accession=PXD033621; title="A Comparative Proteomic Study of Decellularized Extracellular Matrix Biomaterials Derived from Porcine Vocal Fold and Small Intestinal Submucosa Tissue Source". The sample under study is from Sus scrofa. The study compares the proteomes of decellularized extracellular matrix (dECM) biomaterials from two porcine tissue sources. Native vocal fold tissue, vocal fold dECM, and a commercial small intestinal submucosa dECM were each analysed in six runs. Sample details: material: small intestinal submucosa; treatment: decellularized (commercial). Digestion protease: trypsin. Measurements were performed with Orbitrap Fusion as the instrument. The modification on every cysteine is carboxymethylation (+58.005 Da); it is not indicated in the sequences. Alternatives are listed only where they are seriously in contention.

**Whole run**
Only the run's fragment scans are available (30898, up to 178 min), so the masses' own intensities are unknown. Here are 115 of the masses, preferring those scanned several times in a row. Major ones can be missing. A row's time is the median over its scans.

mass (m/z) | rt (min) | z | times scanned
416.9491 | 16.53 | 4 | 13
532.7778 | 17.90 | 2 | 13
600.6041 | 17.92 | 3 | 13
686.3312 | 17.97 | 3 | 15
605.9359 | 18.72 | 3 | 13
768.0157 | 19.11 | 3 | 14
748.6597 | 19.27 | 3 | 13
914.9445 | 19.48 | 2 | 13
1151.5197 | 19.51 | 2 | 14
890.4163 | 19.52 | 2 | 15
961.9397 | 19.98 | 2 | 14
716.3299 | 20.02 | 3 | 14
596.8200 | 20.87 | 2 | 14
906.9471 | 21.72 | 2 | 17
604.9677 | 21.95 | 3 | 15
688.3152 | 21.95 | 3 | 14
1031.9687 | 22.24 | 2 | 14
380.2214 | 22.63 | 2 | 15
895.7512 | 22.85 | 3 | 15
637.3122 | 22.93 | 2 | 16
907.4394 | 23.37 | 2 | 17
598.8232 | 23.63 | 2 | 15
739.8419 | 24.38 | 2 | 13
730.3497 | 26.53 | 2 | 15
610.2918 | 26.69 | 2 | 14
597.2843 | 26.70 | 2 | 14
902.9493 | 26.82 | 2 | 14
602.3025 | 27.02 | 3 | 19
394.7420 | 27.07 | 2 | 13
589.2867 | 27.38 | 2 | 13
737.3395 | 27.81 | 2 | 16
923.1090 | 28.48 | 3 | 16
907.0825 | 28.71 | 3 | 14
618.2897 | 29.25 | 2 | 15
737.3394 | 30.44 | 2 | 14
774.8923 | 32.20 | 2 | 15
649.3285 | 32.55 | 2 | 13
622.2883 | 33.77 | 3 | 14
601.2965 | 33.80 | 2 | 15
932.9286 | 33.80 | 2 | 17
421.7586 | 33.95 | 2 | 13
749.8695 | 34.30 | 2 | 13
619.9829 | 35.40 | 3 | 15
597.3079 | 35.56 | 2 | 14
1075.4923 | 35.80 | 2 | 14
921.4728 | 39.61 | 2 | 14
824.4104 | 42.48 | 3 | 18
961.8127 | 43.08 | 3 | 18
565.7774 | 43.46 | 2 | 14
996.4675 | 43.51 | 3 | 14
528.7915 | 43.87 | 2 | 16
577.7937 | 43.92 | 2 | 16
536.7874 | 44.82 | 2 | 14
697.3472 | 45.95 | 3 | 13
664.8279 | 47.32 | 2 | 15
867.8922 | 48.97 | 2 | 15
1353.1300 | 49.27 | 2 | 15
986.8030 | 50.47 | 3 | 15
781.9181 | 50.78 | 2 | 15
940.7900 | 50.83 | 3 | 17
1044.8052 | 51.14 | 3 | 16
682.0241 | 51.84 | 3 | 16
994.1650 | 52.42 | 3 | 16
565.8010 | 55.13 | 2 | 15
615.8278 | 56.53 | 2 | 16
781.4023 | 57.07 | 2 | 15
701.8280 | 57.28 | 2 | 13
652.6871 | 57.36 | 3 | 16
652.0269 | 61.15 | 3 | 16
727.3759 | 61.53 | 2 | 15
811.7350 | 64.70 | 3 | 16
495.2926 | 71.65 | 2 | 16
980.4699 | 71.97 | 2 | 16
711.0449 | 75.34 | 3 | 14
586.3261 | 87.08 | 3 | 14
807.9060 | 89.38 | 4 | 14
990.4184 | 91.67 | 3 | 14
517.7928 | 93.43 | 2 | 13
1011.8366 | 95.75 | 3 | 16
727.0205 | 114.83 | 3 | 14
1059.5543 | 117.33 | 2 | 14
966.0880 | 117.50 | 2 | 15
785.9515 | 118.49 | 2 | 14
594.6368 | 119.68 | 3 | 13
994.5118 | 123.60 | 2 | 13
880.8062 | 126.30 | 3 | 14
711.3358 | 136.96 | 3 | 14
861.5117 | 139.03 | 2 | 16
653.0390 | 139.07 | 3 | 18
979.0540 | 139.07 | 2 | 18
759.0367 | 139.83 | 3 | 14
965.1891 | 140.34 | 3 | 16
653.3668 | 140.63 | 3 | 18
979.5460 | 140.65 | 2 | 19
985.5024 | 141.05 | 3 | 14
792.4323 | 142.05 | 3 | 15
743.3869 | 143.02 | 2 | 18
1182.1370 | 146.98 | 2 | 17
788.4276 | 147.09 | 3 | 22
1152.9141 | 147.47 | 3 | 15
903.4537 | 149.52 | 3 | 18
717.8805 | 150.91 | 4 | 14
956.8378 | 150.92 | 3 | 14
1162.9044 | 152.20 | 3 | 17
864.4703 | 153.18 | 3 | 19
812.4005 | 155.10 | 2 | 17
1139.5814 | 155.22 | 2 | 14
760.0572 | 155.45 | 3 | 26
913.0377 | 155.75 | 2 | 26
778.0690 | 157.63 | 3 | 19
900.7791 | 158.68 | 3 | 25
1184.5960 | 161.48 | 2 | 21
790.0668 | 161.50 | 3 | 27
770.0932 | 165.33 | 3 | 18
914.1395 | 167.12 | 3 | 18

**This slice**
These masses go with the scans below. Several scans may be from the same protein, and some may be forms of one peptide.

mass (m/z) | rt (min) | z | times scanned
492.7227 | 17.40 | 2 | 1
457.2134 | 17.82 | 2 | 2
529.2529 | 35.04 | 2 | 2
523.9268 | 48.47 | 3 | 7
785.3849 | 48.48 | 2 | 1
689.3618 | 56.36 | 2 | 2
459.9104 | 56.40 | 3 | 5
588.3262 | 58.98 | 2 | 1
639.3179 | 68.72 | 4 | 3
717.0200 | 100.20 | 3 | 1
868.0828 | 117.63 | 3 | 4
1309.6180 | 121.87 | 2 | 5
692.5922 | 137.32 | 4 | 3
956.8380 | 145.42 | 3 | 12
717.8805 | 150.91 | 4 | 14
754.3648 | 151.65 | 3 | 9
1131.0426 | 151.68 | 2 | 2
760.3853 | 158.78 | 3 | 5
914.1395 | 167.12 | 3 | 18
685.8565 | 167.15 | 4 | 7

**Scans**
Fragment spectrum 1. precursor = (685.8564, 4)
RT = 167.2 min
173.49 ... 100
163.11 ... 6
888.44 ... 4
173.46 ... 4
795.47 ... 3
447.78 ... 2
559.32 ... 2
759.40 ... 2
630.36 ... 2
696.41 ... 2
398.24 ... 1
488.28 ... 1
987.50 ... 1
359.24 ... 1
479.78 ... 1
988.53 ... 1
First choice: QFPPILVVLASADSEDAVEEAAEALR [highly likely, 90%]
Source protein: Collagen alpha-5(VI) chain (COL6A5, A0A8D1H7U8)
Annotation:
* 359.24 = y3
* 488.28 = y4
* 559.32 = y5
* 630.36 = y6
* 696.41 = b6
* 759.40 = y7
* 795.47 = b7
* 888.44 = y8
* 987.50 = y9

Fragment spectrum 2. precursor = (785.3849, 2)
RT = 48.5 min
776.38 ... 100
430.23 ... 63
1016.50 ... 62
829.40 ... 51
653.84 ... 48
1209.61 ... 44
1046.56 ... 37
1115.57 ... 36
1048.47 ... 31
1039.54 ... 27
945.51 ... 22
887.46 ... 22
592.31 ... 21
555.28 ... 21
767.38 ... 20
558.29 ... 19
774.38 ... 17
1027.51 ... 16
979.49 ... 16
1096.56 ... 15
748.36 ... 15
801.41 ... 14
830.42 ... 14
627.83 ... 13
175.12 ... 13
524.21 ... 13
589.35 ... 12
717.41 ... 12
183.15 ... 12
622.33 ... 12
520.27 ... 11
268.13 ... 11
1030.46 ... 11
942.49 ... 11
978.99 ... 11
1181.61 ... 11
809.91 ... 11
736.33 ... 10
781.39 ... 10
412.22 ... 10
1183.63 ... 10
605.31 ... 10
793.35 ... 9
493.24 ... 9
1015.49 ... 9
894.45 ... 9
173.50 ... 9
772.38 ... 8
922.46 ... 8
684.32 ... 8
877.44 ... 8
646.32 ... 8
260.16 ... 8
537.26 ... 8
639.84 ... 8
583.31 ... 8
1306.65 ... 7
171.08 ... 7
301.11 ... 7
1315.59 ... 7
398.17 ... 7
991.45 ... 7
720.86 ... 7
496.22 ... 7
First choice: EGEAHTDIQGPFLR [almost certain, 99%]
Source protein: Collagen alpha-5(VI) chain (COL6A5, A0A8D1H7U8)
Annotation:
* 175.12 = y1
* 496.22 = a5
* 524.21 = b5
* 583.31 = y10-18^2
* 589.35 = y5
* 592.31 = y10^2
* 627.83 = y11^2
* 717.41 = y6
* 720.86 = y13^2
* 776.38 = prec-18^2
* 945.51 = y8
* 1046.56 = y9
* 1183.63 = y10

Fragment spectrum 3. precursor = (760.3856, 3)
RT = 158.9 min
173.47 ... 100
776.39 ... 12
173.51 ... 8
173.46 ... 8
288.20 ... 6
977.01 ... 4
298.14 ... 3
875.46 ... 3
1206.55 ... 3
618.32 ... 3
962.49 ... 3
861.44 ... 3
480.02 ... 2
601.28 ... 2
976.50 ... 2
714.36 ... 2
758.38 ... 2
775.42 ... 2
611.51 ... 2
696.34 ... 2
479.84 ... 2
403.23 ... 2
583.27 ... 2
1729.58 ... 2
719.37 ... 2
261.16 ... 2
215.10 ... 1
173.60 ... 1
First choice: DSLADVIFLVDESVGTSQN[Deamidated]LR [almost certain, 98%]
Source protein: Collagen alpha-5(VI) chain (COL6A5, A0A8D1H7U8)
Annotation:
* 288.20 = y2
* 298.14 = b3-18
* 403.23 = y3
* 583.27 = b6-18
* 601.28 = b6
* 618.32 = y5
* 714.36 = b7
* 719.37 = y6
* 758.38 = y7-18
* 776.39 = y7
* 861.44 = b8
* 875.46 = y8
* 962.49 = y9
* 1206.55 = y11

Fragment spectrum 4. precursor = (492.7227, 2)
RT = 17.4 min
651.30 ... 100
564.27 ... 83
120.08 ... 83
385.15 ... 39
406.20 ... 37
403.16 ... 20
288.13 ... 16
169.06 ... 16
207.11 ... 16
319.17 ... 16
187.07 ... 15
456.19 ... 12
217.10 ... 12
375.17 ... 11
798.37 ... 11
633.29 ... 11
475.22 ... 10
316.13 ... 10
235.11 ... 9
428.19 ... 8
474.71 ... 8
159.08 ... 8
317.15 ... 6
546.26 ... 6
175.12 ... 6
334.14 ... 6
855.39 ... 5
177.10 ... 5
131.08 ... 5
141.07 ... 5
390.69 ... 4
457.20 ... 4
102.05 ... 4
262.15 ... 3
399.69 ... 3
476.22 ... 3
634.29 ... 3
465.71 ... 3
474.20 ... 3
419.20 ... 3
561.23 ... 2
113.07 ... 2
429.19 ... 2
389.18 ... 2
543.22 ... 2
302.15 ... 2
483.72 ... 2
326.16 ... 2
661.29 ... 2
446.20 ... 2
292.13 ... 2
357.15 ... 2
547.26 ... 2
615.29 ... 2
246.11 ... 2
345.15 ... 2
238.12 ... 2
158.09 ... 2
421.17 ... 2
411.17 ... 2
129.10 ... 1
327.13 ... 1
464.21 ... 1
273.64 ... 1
First choice: EGFSASSGSR [almost certain, 99%]
Source protein: Collagen alpha-5(VI) chain (COL6A5, A0A8D1H7U8)
Annotation:
* 102.05 = a1
* 120.08 = imm(F)
* 158.09 = y1-17
* 159.08 = a2
* 169.06 = b2-18
* 175.12 = y1
* 187.07 = b2
* 207.11 = internal FS-28
* 217.10 = internal FS-18
* 235.11 = internal FS
* 238.12 = y5-18^2
* 246.11 = internal SAS
* 262.15 = y2
* 273.64 = y6-18^2
* 292.13 = internal GFS
* 302.15 = y3-17
* 316.13 = b3-18
* 317.15 = y7-18^2
* 319.17 = y3
* 326.16 = y7^2
* 334.14 = b3
* 389.18 = y4-17
* 390.69 = y8-18^2
* 399.69 = y8^2
* 403.16 = b4-18
* 406.20 = y4
* 419.20 = y9-18^2
* 421.17 = b4
* 474.20 = b5-18
* 475.22 = y5-18
* 483.72 = prec-18^2
* 546.26 = y6-18
* 561.23 = b6-18
* 564.27 = y6
* 633.29 = y7-18
* 651.30 = y7
* 798.37 = y8
* 855.39 = y9

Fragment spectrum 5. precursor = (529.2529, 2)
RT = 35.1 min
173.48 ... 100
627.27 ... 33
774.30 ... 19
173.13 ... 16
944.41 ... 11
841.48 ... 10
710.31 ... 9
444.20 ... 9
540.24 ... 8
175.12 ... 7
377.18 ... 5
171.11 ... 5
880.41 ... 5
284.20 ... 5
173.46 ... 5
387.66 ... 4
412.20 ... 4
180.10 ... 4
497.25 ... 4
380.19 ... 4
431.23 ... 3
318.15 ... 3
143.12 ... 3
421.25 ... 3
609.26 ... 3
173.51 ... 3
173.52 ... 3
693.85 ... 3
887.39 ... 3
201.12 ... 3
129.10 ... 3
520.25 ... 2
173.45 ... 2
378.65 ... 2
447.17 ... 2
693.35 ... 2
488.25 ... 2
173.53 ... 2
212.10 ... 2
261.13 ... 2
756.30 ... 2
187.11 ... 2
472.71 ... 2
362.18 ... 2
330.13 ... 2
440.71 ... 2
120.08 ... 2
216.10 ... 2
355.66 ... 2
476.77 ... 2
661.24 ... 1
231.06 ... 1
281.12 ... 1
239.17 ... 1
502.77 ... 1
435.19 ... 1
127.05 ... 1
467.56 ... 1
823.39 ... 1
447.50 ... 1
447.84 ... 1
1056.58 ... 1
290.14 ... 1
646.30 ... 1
First choice: LGLM[Oxidation]SYSDR [almost certain, 99%]
Source protein: Collagen alpha-5(VI) chain (COL6A5, A0A8D1H7U8)
Annotation:
* 143.12 = a2
* 171.11 = b2
* 175.12 = y1
* 284.20 = b3
* 290.14 = y2
* 318.15 = internal GLM[Oxidation]
* 355.66 = y6-64^2
* 377.18 = y3
* 378.65 = y6-18^2
* 387.66 = y6^2
* 412.20 = y7-64^2
* 431.23 = b4
* 435.19 = y7-18^2
* 440.71 = y8-64^2
* 444.20 = y7^2
* 472.71 = y8^2
* 497.25 = prec-64^2
* 520.25 = prec-18^2
* 540.24 = y4
* 609.26 = y5-18
* 627.27 = y5
* 710.31 = y6-64
* 756.30 = y6-18
* 774.30 = y6
* 823.39 = y7-64
* 880.41 = y8-64
* 887.39 = y7
* 944.41 = y8

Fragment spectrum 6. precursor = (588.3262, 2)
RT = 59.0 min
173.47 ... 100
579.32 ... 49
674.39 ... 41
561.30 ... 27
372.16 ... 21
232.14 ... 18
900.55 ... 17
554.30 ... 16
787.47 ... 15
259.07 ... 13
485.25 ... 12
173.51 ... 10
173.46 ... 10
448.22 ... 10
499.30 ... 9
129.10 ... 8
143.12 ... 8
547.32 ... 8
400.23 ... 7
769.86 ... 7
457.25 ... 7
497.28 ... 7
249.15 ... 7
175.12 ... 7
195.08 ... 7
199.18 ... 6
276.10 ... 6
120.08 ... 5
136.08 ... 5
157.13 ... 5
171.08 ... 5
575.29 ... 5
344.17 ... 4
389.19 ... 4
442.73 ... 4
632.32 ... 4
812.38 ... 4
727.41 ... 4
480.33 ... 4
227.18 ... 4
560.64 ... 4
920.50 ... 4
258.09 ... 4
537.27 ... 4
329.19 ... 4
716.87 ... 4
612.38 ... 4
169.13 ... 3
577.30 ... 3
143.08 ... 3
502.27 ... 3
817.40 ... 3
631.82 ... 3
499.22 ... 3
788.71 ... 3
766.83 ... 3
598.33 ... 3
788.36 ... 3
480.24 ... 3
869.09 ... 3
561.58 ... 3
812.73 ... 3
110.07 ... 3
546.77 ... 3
First choice: QM[Oxidation]LIIITDGR [almost certain, 99%]
Source protein: a variant or close relative of Collagen alpha-5(VI) chain (COL6A5, A0A8D1H7U8)
Annotation:
* 175.12 = y1
* 199.18 = internal LI-28
* 227.18 = internal LI
* 232.14 = y2
* 258.09 = b2-18
* 259.07 = b2-17
* 276.10 = b2
* 372.16 = b3-17
* 389.19 = b3
* 448.22 = y4
* 485.25 = b4-17
* 502.27 = b4
* 561.30 = y5
* 579.32 = prec-18^2
* 598.33 = b5-17
* 674.39 = y6
* 787.47 = y7
* 900.55 = y8

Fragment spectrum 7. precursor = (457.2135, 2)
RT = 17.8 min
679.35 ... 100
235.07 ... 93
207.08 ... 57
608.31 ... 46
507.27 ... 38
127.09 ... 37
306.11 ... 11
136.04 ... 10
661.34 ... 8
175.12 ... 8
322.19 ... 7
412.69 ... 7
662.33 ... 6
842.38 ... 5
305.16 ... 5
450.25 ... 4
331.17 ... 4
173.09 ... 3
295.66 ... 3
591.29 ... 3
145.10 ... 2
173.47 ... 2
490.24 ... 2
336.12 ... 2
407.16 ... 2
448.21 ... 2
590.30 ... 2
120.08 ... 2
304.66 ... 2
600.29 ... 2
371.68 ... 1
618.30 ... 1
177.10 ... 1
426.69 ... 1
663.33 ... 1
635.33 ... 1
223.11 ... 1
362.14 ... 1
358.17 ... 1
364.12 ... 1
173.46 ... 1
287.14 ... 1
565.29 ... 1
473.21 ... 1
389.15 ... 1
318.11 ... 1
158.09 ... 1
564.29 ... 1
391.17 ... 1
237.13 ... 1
First choice: AM[Dioxidation]ATGQFR [highly likely, 90%]
Source protein: Collagen alpha-5(VI) chain (COL6A5, A0A8D1H7U8)
Annotation:
* 120.08 = imm(F)
* 145.10 = internal AT-28
* 158.09 = y1-17
* 173.09 = internal AT
* 175.12 = y1
* 207.08 = a2
* 235.07 = b2
* 287.14 = internal TGQ
* 295.66 = y5-18^2
* 304.66 = y5^2
* 305.16 = y2-17
* 306.11 = b3
* 318.11 = internal M[Dioxidation]AT-18
* 322.19 = y2
* 331.17 = y6-18^2
* 336.12 = internal M[Dioxidation]AT
* 358.17 = internal ATGQ
* 389.15 = b4-18
* 407.16 = b4
* 412.69 = y7-18^2
* 448.21 = prec-18^2
* 450.25 = y3
* 490.24 = y4-17
* 507.27 = y4
* 590.30 = y5-18
* 591.29 = y5-17
* 608.31 = y5
* 661.34 = y6-18
* 679.35 = y6
* 842.38 = y7

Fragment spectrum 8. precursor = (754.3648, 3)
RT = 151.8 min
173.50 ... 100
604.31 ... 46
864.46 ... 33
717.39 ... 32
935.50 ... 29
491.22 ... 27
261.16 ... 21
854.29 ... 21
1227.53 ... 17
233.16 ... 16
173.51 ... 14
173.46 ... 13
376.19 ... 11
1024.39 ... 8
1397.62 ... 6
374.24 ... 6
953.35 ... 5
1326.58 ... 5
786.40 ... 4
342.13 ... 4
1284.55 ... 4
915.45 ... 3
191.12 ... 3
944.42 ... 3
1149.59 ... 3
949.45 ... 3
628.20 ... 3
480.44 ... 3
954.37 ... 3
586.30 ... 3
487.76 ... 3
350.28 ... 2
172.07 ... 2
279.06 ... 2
First choice: IFLPEDAYM[Dioxidation]DVAFLLDNSR [highly likely, 90%]
Source protein: a variant or close relative of Collagen alpha-5(VI) chain (COL6A5, A0A8D1H7U8)
Annotation:
* 233.16 = a2
* 261.16 = b2
* 279.06 = internal M[Dioxidation]D
* 342.13 = internal PED
* 374.24 = b3
* 376.19 = y3
* 491.22 = y4
* 586.30 = y5-18
* 604.31 = y5
* 717.39 = y6
* 786.40 = b7
* 864.46 = y7
* 935.50 = y8
* 944.42 = y16^2
* 1149.59 = y10
* 1227.53 = b10
* 1326.58 = b11
* 1397.62 = b12

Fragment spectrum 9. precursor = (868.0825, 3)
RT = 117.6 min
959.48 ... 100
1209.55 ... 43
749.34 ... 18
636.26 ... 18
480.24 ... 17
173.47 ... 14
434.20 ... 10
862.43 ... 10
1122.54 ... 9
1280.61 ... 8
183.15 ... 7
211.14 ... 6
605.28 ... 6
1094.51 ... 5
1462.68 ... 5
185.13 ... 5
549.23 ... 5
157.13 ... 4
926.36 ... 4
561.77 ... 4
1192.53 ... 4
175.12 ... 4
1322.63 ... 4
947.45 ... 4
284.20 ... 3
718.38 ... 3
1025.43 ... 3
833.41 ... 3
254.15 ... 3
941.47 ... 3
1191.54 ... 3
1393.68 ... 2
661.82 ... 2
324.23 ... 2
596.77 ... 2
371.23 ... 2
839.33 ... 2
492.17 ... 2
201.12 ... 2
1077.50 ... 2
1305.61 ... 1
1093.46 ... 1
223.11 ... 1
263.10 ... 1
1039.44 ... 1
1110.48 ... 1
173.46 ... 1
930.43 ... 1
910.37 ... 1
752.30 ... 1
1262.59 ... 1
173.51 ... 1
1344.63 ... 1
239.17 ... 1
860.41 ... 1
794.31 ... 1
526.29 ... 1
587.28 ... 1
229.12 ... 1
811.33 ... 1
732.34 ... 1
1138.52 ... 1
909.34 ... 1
First choice: ALVSSM[Oxidation]LDNFDIASYPLISDSGDR [almost certain, 99%]
Source protein: a variant or close relative of Collagen alpha-5(VI) chain (COL6A5, A0A8D1H7U8)
Annotation:
* 157.13 = a2
* 175.12 = y1
* 183.15 = internal PL-28
* 185.13 = b2
* 201.12 = internal IS
* 211.14 = internal PL
* 229.12 = internal LD
* 263.10 = internal FD
* 284.20 = b3
* 324.23 = internal PLI
* 371.23 = b4
* 434.20 = y4
* 480.24 = y9^2
* 492.17 = internal DNFD
* 526.29 = internal PLISD
* 549.23 = y5
* 561.77 = y10^2
* 587.28 = b6-18
* 636.26 = y6
* 718.38 = b7
* 749.34 = y7
* 833.41 = b8
* 862.43 = y8
* 941.47 = y9-18
* 947.45 = b9
* 959.48 = y9
* 1077.50 = b10-17
* 1094.51 = b10
* 1122.54 = y10
* 1191.54 = b11-18
* 1192.53 = b11-17
* 1209.55 = b11
* 1262.59 = y12-18
* 1280.61 = y12
* 1305.61 = b12-17
* 1322.63 = b12
* 1393.68 = b13
* 1462.68 = b14-18

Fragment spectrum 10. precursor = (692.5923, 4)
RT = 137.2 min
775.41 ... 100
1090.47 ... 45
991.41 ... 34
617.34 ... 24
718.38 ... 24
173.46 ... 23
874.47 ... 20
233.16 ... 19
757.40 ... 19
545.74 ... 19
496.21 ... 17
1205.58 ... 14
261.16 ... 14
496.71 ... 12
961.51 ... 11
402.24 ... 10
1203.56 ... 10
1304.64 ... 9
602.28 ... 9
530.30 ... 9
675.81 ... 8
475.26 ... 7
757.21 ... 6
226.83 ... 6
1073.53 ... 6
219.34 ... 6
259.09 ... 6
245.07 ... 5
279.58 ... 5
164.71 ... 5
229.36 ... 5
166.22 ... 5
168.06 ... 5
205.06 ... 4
First choice: ACEKDSLADVIFLVDESVGTSQNLR [almost certain, 99%]
Source protein: Collagen alpha-5(VI) chain (COL6A5, A0A8D1H7U8)
Annotation:
* 205.06 = a2
* 233.16 = internal IF-28
* 245.07 = internal DE
* 261.16 = internal IF
* 402.24 = y3
* 475.26 = internal DVIF
* 496.21 = b9^2
* 530.30 = y4
* 545.74 = b10^2
* 602.28 = b11^2
* 617.34 = y5
* 675.81 = b12^2
* 718.38 = y6
* 757.40 = y7-18
* 775.41 = y7
* 874.47 = y8
* 961.51 = y9
* 991.41 = b9
* 1073.53 = y10-17
* 1090.47 = b10
* 1203.56 = b11
* 1205.58 = y11
* 1304.64 = y12

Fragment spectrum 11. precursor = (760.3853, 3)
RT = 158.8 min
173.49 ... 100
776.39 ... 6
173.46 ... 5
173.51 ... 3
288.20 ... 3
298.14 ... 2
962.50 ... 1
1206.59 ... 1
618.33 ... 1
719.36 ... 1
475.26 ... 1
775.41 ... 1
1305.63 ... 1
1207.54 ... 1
The same precursor as scan 3 and at about the same time. Shared peaks include that scan's y2, y5, y6, y7 and y9.
First choice: DSLADVIFLVDESVGTSQN[Deamidated]LR [more likely than not, 75%]; DSLADVIFLVDESVGTSQ[Deamidated]NLR [less likely, 15%]
Source protein: Collagen alpha-5(VI) chain (COL6A5, A0A8D1H7U8)
Annotation, taking the likeliest candidate:
* 288.20 = y2
* 298.14 = b3-18
* 618.33 = y5
* 719.36 = y6
* 776.39 = y7
* 962.50 = y9
* 1305.63 = y12

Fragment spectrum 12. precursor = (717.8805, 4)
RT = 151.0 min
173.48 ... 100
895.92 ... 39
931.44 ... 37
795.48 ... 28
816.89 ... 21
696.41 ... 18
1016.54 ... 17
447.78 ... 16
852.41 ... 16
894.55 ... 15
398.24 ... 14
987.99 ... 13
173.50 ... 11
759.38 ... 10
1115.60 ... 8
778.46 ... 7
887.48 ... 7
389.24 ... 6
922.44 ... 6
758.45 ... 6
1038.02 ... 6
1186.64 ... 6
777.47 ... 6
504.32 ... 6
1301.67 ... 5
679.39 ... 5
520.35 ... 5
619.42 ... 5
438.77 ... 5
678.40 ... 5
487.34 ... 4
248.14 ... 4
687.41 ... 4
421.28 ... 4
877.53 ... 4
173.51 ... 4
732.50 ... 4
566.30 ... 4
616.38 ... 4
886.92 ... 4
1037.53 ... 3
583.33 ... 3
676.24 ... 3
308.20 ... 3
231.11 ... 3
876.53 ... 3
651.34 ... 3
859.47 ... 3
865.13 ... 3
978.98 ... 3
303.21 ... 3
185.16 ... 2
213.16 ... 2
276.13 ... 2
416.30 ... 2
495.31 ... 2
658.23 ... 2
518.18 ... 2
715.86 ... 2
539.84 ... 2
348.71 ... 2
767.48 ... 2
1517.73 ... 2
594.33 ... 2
Compared with scan 1, the neutral mass is about 128.10 Da heavier. The peaks in common include that scan's b6 and b7. Moved by the same mass: scan 1's y3 to 487.34 (y4 here), y4 to 616.38 (y5 here), y5 to 687.41 (y6 here), y6 to 758.45 (y7 here), y8 to 1016.54 (y9 here).
First choice: QFPPILVVLASADSEDAVEEAAEALRK [almost certain, 99%]
Source protein: Collagen alpha-5(VI) chain (COL6A5, A0A8D1H7U8)
Annotation:
* 185.16 = internal LV-28
* 213.16 = internal LV
* 248.14 = a2
* 276.13 = b2
* 303.21 = y2
* 308.20 = internal PPI
* 416.30 = y3
* 421.28 = internal PPIL
* 487.34 = y4
* 520.35 = internal PPILV
* 566.30 = b5-17
* 583.33 = b5
* 616.38 = y5
* 619.42 = internal PPILVV
* 651.34 = y12^2
* 678.40 = b6-18
* 687.41 = y6
* 696.41 = b6
* 715.86 = y13^2
* 758.45 = y7
* 759.38 = y14^2
* 767.48 = a7
* 777.47 = b7-18
* 795.48 = b7
* 816.89 = y15^2
* 852.41 = y16^2
* 865.13 = y25^3
* 876.53 = b8-18
* 877.53 = b8-17
* 886.92 = y17-18^2
* 894.55 = b8
* 895.92 = y17^2
* 922.44 = y18-18^2
* 931.44 = y18^2
* 978.98 = y19-18^2
* 987.99 = y19^2
* 1016.54 = y9
* 1037.53 = y20^2
* 1038.02 = y20^2+i
* 1115.60 = y10
* 1186.64 = y11
* 1301.67 = y12

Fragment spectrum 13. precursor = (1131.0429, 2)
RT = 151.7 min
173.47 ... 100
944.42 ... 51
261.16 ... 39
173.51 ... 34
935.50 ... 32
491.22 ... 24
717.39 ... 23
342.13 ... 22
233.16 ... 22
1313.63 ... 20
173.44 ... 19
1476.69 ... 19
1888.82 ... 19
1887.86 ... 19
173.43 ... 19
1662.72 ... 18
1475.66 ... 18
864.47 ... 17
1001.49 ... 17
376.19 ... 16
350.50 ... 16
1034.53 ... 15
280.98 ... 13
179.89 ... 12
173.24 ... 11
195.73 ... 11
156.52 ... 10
First choice: IFLP[Oxidation]EDAYM[Oxidation]DVAFLLDNSR [less likely, 30%]
Source protein: a variant or close relative of Collagen alpha-5(VI) chain (COL6A5, A0A8D1H7U8), if the peptide is right
Annotation:
* 233.16 = a2
* 261.16 = b2
* 376.19 = y3
* 491.22 = y4
* 717.39 = y6
* 864.47 = y7
* 935.50 = y8
* 944.42 = y16^2
* 1887.86 = y16

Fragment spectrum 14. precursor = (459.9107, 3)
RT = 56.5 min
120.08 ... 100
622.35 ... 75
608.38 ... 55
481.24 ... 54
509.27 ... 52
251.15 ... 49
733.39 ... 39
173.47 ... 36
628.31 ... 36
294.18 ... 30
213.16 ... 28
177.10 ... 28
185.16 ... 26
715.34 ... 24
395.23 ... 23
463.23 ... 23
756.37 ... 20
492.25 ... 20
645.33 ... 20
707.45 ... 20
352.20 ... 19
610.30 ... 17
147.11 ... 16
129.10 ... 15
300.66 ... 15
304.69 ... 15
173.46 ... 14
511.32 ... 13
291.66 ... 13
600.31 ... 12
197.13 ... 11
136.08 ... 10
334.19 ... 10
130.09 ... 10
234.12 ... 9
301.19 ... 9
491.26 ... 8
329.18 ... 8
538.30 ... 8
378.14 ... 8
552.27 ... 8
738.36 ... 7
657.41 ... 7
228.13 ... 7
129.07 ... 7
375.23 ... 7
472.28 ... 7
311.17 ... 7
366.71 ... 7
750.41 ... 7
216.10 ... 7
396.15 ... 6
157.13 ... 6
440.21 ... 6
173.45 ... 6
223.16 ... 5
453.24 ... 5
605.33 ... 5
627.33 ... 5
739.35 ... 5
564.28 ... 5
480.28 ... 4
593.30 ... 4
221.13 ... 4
First choice: LHTEFQLNTFK [almost certain, 99%]
Source protein: Collagen alpha-5(VI) chain (COL6A5, A0A8D1H7U8)
Annotation:
* 120.08 = imm(F)
* 129.10 = y1-18
* 130.09 = y1-17
* 147.11 = y1
* 216.10 = internal NT
* 223.16 = a2
* 228.13 = internal LN
* 251.15 = b2
* 294.18 = y2
* 311.17 = internal LNT-18
* 329.18 = internal LNT
* 334.19 = b3-18
* 352.20 = b3
* 366.71 = y6-18^2
* 395.23 = y3
* 463.23 = b4-18
* 481.24 = b4
* 491.26 = y4-18
* 509.27 = y4
* 600.31 = a5
* 605.33 = y5-17
* 610.30 = b5-18
* 622.35 = y5
* 628.31 = b5
* 733.39 = y6-17
* 738.36 = b6-18
* 750.41 = y6
* 756.37 = b6

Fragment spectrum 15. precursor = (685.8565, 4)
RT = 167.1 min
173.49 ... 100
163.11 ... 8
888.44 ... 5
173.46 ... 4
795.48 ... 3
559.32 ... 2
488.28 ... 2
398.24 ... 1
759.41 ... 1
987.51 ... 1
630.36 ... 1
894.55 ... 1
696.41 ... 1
Same precursor as scan 1 and at about the same time. Recurring here: scan 1's b6, b7, y4, y5, y6, y7, y8 and y9.
First choice: QFPPILVVLASADSEDAVEEAAEALR [highly likely, 90%]
Source protein: Collagen alpha-5(VI) chain (COL6A5, A0A8D1H7U8)
Annotation:
* 488.28 = y4
* 559.32 = y5
* 630.36 = y6
* 696.41 = b6
* 759.41 = y7
* 795.48 = b7
* 888.44 = y8
* 894.55 = b8
* 987.51 = y9

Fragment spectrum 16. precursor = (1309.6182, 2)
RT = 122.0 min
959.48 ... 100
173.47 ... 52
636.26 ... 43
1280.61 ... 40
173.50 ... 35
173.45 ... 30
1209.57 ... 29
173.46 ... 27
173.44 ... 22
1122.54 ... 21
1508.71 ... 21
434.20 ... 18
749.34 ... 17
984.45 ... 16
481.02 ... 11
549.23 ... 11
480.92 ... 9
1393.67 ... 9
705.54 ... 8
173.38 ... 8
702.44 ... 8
First choice: none found

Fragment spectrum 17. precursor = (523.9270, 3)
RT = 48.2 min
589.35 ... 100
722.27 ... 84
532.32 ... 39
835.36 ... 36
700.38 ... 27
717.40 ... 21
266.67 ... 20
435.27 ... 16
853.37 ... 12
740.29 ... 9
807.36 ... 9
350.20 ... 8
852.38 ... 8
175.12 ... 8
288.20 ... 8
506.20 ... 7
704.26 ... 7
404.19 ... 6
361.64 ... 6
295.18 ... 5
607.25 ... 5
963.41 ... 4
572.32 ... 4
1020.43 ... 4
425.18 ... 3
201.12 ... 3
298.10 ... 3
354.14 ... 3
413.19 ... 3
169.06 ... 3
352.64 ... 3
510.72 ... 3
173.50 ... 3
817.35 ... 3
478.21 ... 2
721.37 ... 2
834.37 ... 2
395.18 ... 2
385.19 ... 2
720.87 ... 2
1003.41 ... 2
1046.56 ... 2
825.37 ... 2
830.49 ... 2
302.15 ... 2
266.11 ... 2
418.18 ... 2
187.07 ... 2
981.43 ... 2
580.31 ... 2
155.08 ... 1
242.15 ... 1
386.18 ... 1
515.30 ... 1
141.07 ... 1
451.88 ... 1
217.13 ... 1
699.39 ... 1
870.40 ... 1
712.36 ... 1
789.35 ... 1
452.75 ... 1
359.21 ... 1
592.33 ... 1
Same neutral mass as scan 2, in a different charge state and at about the same time. Shared peaks include scan 2's y1, y5, y6, y9 and y13^2.
First choice: EGEAHTDIQGPFLR [almost certain, 99%]
Source protein: Collagen alpha-5(VI) chain (COL6A5, A0A8D1H7U8)
Annotation:
* 155.08 = internal GP
* 169.06 = b2-18
* 175.12 = y1
* 187.07 = b2
* 242.15 = internal IQ
* 266.67 = y4^2
* 288.20 = y2
* 295.18 = y5^2
* 298.10 = b3-18
* 302.15 = internal GPF
* 354.14 = internal HTD
* 359.21 = y6^2
* 361.64 = b7-18^2
* 418.18 = b8-18^2
* 425.18 = internal AHTD
* 435.27 = y3
* 506.20 = b5-18
* 510.72 = b10-18^2
* 515.30 = y4-17
* 532.32 = y4
* 572.32 = y5-17
* 589.35 = y5
* 607.25 = b6-18
* 700.38 = y6-17
* 717.40 = y6
* 720.87 = y13^2
* 721.37 = y13^2+i
* 722.27 = b7-18
* 740.29 = b7
* 825.37 = a8
* 830.49 = y7
* 835.36 = b8-18
* 853.37 = b8
* 963.41 = b9-18
* 981.43 = b9
* 1020.43 = b10-18
* 1046.56 = y9

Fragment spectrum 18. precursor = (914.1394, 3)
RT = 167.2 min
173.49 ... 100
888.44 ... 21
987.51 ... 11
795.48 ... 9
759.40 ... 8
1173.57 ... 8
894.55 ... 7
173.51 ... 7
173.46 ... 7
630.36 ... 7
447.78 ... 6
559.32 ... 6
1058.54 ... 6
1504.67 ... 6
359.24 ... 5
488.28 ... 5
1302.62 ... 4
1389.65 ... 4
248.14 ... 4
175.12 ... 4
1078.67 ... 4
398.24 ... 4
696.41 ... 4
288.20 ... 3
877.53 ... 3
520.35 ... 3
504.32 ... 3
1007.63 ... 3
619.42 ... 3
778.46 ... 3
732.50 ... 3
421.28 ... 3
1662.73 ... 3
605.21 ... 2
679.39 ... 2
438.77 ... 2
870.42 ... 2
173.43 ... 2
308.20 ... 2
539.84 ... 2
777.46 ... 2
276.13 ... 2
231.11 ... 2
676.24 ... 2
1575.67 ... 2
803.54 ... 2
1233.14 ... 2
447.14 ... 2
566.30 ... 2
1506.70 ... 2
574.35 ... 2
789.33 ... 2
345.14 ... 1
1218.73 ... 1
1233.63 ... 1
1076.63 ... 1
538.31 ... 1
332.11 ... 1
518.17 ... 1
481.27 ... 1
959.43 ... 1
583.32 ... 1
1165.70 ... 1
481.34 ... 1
Same neutral mass as scan 1, in a different charge state and at about the same time. The peaks in common include scan 1's b7, y3, y4, y5, y6, y7, y8 and y9.
First choice: QFPPILVVLASADSEDAVEEAAEALR [almost certain, 99%]
Source protein: Collagen alpha-5(VI) chain (COL6A5, A0A8D1H7U8)
Annotation:
* 175.12 = y1
* 248.14 = a2
* 276.13 = b2
* 288.20 = y2
* 308.20 = internal PPI
* 332.11 = internal DSE
* 345.14 = internal ASAD
* 359.24 = y3
* 421.28 = internal PPIL
* 447.14 = internal DSED
* 488.28 = y4
* 520.35 = internal PPILV
* 559.32 = y5
* 566.30 = b5-17
* 583.32 = b5
* 619.42 = internal PPILVV
* 630.36 = y6
* 679.39 = b6-17
* 696.41 = b6
* 759.40 = y7
* 777.46 = b7-18
* 778.46 = b7-17
* 795.48 = b7
* 870.42 = y8-18
* 877.53 = b8-17
* 888.44 = y8
* 894.55 = b8
* 987.51 = y9
* 1007.63 = b9
* 1058.54 = y10
* 1078.67 = b10
* 1165.70 = b11
* 1173.57 = y11
* 1218.73 = b12-18
* 1233.14 = y24^2
* 1302.62 = y12
* 1389.65 = y13
* 1504.67 = y14
* 1662.73 = y16

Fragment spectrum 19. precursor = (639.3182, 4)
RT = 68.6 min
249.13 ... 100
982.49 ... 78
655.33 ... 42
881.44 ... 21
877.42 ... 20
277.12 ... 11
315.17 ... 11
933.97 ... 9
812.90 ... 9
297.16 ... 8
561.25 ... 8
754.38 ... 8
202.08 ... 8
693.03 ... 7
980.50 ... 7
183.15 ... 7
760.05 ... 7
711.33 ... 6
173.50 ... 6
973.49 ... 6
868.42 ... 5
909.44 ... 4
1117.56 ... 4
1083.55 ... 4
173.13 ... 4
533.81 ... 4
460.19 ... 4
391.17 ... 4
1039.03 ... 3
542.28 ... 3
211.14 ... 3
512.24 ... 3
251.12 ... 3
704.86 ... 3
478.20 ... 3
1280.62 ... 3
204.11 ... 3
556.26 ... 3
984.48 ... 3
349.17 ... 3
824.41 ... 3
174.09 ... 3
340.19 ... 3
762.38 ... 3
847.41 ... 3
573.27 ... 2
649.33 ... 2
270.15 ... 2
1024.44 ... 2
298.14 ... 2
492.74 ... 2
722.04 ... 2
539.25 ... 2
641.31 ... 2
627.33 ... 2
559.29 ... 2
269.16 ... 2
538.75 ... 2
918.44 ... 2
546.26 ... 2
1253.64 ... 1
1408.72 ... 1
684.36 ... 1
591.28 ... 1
First choice: M[Dioxidation]INSLPIETDKYHVGLAQYSDK [highly likely, 90%]
Source protein: Collagen alpha-5(VI) chain (COL6A5, A0A8D1H7U8)
Annotation:
* 174.09 = internal NS-28
* 183.15 = internal LP-28
* 202.08 = internal NS
* 211.14 = internal LP
* 249.13 = a2
* 277.12 = b2
* 297.16 = internal INS-18
* 315.17 = internal INS
* 340.19 = internal PIE
* 349.17 = y3
* 391.17 = b3
* 460.19 = b4-18
* 478.20 = b4
* 512.24 = y4
* 542.28 = y14^3
* 556.26 = internal PIETD
* 559.29 = y10^2
* 573.27 = b5-18
* 591.28 = b5
* 655.33 = y17^3
* 684.36 = internal PIETDK
* 693.03 = y18^3
* 704.86 = y12^2
* 711.33 = y6
* 722.04 = y19^3
* 760.05 = y20^3
* 762.38 = y13^2
* 812.90 = y14^2
* 824.41 = y7
* 868.42 = y15-18^2
* 877.42 = y15^2
* 881.44 = y8
* 933.97 = y16^2
* 973.49 = y17-18^2
* 980.50 = y9
* 982.49 = y17^2
* 1039.03 = y18^2
* 1117.56 = y10
* 1280.62 = y11
* 1408.72 = y12

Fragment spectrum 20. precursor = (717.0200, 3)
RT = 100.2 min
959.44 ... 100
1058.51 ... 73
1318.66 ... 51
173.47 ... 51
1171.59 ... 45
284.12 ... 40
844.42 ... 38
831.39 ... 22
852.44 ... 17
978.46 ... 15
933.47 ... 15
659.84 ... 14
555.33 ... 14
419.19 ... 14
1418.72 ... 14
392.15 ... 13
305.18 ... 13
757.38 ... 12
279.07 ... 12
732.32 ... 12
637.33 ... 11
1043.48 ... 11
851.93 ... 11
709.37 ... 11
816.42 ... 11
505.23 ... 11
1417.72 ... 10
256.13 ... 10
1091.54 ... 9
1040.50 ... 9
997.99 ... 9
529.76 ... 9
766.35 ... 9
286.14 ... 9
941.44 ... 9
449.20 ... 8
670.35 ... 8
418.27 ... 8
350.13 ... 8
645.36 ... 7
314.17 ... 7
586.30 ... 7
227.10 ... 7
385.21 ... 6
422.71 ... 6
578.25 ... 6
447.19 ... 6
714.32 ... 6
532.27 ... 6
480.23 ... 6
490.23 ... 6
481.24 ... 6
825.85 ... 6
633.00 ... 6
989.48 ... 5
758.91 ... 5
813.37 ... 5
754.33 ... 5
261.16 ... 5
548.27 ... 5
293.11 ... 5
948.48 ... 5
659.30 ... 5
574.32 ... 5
First choice: GPEYADVVFLVDSSDHLGTK [almost certain, 99%]
Source protein: Collagen alpha-5(VI) chain (COL6A5, A0A8D1H7U8)
Annotation:
* 227.10 = internal PE
* 256.13 = a3
* 261.16 = internal FL
* 284.12 = b3
* 286.14 = internal ADV
* 293.11 = internal EY
* 305.18 = y3
* 314.17 = internal DVV
* 350.13 = internal YAD
* 385.21 = internal ADVV
* 418.27 = y4
* 419.19 = a4
* 422.71 = y8^2
* 447.19 = b4
* 449.20 = internal YADV
* 480.23 = y9^2
* 529.76 = y10^2
* 555.33 = y5
* 586.30 = y11^2
* 659.84 = y12^2
* 670.35 = y6
* 709.37 = y13^2
* 732.32 = b7
* 757.38 = y7
* 758.91 = y14^2
* 813.37 = b8-18
* 816.42 = y15^2
* 831.39 = b8
* 844.42 = y8
* 851.93 = y16^2
* 852.44 = y16^2+i
* 933.47 = y17^2
* 941.44 = y9-18
* 959.44 = y9
* 978.46 = b9
* 989.48 = y18-17^2
* 997.99 = y18^2
* 1040.50 = y10-18
* 1058.51 = y10
* 1091.54 = b10
* 1171.59 = y11
* 1318.66 = y12
* 1417.72 = y13
* 1418.72 = y13+i

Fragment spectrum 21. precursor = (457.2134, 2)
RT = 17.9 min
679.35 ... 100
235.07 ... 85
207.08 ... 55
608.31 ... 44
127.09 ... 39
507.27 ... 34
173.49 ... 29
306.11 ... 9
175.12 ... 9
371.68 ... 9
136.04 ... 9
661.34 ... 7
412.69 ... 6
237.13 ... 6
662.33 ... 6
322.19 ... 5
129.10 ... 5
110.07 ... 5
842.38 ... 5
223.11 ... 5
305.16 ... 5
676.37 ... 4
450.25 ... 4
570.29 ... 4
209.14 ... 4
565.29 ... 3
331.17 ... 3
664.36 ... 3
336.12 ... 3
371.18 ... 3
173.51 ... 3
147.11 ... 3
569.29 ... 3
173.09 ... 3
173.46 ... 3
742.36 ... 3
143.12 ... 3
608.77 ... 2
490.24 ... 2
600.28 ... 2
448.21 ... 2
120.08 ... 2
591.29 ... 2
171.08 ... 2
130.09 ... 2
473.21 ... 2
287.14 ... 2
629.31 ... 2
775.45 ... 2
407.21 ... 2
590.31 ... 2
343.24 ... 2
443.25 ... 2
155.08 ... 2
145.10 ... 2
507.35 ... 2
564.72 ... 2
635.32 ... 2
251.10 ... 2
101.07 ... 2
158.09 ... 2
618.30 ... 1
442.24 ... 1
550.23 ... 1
The same precursor as scan 7 and at about the same time. Shared peaks include scan 7's b3, y1, y2, y3, y4, y5, y6 and y7.
First choice: AM[Dioxidation]ATGQFR [highly likely, 90%]
Source protein: Collagen alpha-5(VI) chain (COL6A5, A0A8D1H7U8)
Annotation:
* 101.07 = imm(Q)
* 120.08 = imm(F)
* 145.10 = internal AT-28
* 155.08 = internal AT-18
* 158.09 = y1-17
* 173.09 = internal AT
* 175.12 = y1
* 207.08 = a2
* 235.07 = b2
* 305.16 = y2-17
* 306.11 = b3
* 322.19 = y2
* 331.17 = y6-18^2
* 336.12 = internal M[Dioxidation]AT
* 412.69 = y7-18^2
* 448.21 = prec-18^2
* 450.25 = y3
* 490.24 = y4-17
* 507.27 = y4
* 590.31 = y5-18
* 591.29 = y5-17
* 608.31 = y5
* 661.34 = y6-18
* 662.33 = y6-17
* 679.35 = y6
* 842.38 = y7

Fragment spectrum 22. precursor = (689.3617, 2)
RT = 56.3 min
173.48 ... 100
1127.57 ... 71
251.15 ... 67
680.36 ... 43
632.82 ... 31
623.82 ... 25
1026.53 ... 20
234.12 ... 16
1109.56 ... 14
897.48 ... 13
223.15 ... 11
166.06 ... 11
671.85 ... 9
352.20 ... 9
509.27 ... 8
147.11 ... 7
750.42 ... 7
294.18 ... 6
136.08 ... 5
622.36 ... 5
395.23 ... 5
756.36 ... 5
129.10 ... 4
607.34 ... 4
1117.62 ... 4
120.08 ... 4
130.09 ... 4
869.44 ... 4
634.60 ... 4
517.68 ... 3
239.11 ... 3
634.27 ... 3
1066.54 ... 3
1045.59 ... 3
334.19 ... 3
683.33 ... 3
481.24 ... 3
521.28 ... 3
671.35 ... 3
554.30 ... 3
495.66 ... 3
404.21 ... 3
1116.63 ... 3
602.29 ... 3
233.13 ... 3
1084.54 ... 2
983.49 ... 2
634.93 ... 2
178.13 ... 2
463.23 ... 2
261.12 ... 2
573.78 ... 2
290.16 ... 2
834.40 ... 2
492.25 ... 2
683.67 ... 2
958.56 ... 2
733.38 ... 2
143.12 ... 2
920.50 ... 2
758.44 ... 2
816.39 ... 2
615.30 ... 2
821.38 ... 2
Same neutral mass as scan 14, in a different charge state and at about the same time. The peaks in common include scan 14's b4, b6, y1, y2, y3, y4, y5 and y6.
First choice: LHTEFQLNTFK [almost certain, 99%]
Source protein: Collagen alpha-5(VI) chain (COL6A5, A0A8D1H7U8)
Annotation:
* 120.08 = imm(F)
* 129.10 = y1-18
* 130.09 = y1-17
* 147.11 = y1
* 223.15 = a2
* 239.11 = internal HT
* 251.15 = b2
* 294.18 = y2
* 334.19 = b3-18
* 352.20 = b3
* 395.23 = y3
* 463.23 = b4-18
* 481.24 = b4
* 492.25 = b8^2
* 509.27 = y4
* 622.36 = y5
* 623.82 = y10-18^2
* 632.82 = y10^2
* 680.36 = prec-18^2
* 750.42 = y6
* 756.36 = b6
* 869.44 = b7
* 897.48 = y7
* 983.49 = b8
* 1026.53 = y8
* 1066.54 = b9-18
* 1084.54 = b9
* 1109.56 = y9-18
* 1127.57 = y9

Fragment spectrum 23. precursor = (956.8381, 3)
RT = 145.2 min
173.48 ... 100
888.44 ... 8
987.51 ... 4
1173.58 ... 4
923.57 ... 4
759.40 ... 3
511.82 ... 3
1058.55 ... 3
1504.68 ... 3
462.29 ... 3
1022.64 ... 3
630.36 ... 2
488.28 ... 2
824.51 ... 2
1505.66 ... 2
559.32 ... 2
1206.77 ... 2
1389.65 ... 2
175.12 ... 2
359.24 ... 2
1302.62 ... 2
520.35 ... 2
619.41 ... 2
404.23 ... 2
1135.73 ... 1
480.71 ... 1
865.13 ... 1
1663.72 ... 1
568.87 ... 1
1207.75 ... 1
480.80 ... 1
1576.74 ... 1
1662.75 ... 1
Compared with scan 15, the neutral mass is about 128.10 Da heavier. Shared peaks include scan 15's y4, y5, y6, y7, y8 and y9. Shifted by that mass: that scan's b6 to 824.51 (b7 here), b7 to 923.57 (b8 here), b8 to 1022.64 (b9 here).
First choice: KQFPPILVVLASADSEDAVEEAAEALR [almost certain, 99%]
Source protein: Collagen alpha-5(VI) chain (COL6A5, A0A8D1H7U8)
Annotation:
* 175.12 = y1
* 359.24 = y3
* 404.23 = b3
* 462.29 = b8^2
* 488.28 = y4
* 511.82 = b9^2
* 520.35 = internal PPILV
* 559.32 = y5
* 619.41 = internal PPILVV
* 630.36 = y6
* 759.40 = y7
* 824.51 = b7
* 888.44 = y8
* 923.57 = b8
* 987.51 = y9
* 1022.64 = b9
* 1058.55 = y10
* 1135.73 = b10
* 1173.58 = y11
* 1206.77 = b11
* 1302.62 = y12
* 1389.65 = y13
* 1504.68 = y14
* 1662.75 = y16

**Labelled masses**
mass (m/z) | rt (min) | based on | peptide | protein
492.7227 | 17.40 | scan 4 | EGFSASSGSR | COL6A5
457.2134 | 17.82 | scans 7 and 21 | AM[Dioxidation]ATGQFR | COL6A5
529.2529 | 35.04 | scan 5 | LGLM[Oxidation]SYSDR | COL6A5
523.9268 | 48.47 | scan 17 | EGEAHTDIQGPFLR | COL6A5
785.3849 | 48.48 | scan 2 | EGEAHTDIQGPFLR | COL6A5
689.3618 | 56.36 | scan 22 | LHTEFQLNTFK | COL6A5
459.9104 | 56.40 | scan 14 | LHTEFQLNTFK | COL6A5
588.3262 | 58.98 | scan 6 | QM[Oxidation]LIIITDGR | a variant or close relative of COL6A5
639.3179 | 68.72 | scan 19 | M[Dioxidation]INSLPIETDKYHVGLAQYSDK | COL6A5
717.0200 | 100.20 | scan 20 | GPEYADVVFLVDSSDHLGTK | COL6A5
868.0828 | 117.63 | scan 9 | ALVSSM[Oxidation]LDNFDIASYPLISDSGDR | a variant or close relative of COL6A5
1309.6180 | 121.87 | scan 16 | not assigned | -
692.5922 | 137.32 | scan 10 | ACEKDSLADVIFLVDESVGTSQNLR | COL6A5
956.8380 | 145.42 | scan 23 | KQFPPILVVLASADSEDAVEEAAEALR | COL6A5
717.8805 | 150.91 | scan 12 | QFPPILVVLASADSEDAVEEAAEALRK | COL6A5
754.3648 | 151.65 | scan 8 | IFLPEDAYM[Dioxidation]DVAFLLDNSR | a variant or close relative of COL6A5
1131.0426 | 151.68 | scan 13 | IFLP[Oxidation]EDAYM[Oxidation]DVAFLLDNSR (only a guess) | a variant or close relative of COL6A5, if the peptide is right
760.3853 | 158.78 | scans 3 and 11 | DSLADVIFLVDESVGTSQN[Deamidated]LR | COL6A5
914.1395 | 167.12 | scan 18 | QFPPILVVLASADSEDAVEEAAEALR | COL6A5
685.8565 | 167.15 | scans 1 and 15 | QFPPILVVLASADSEDAVEEAAEALR | COL6A5

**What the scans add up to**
- Scans 1, 2, 3, 4, 5, 6, 7, 8, 9, 10, 11, 12, 14, 15, 17, 18, 19, 20, 21, 22 and 23: 15 peptides of Collagen alpha-5(VI) chain (COL6A5, A0A8D1H7U8) or of its close relatives. Scan 13 may belong here too.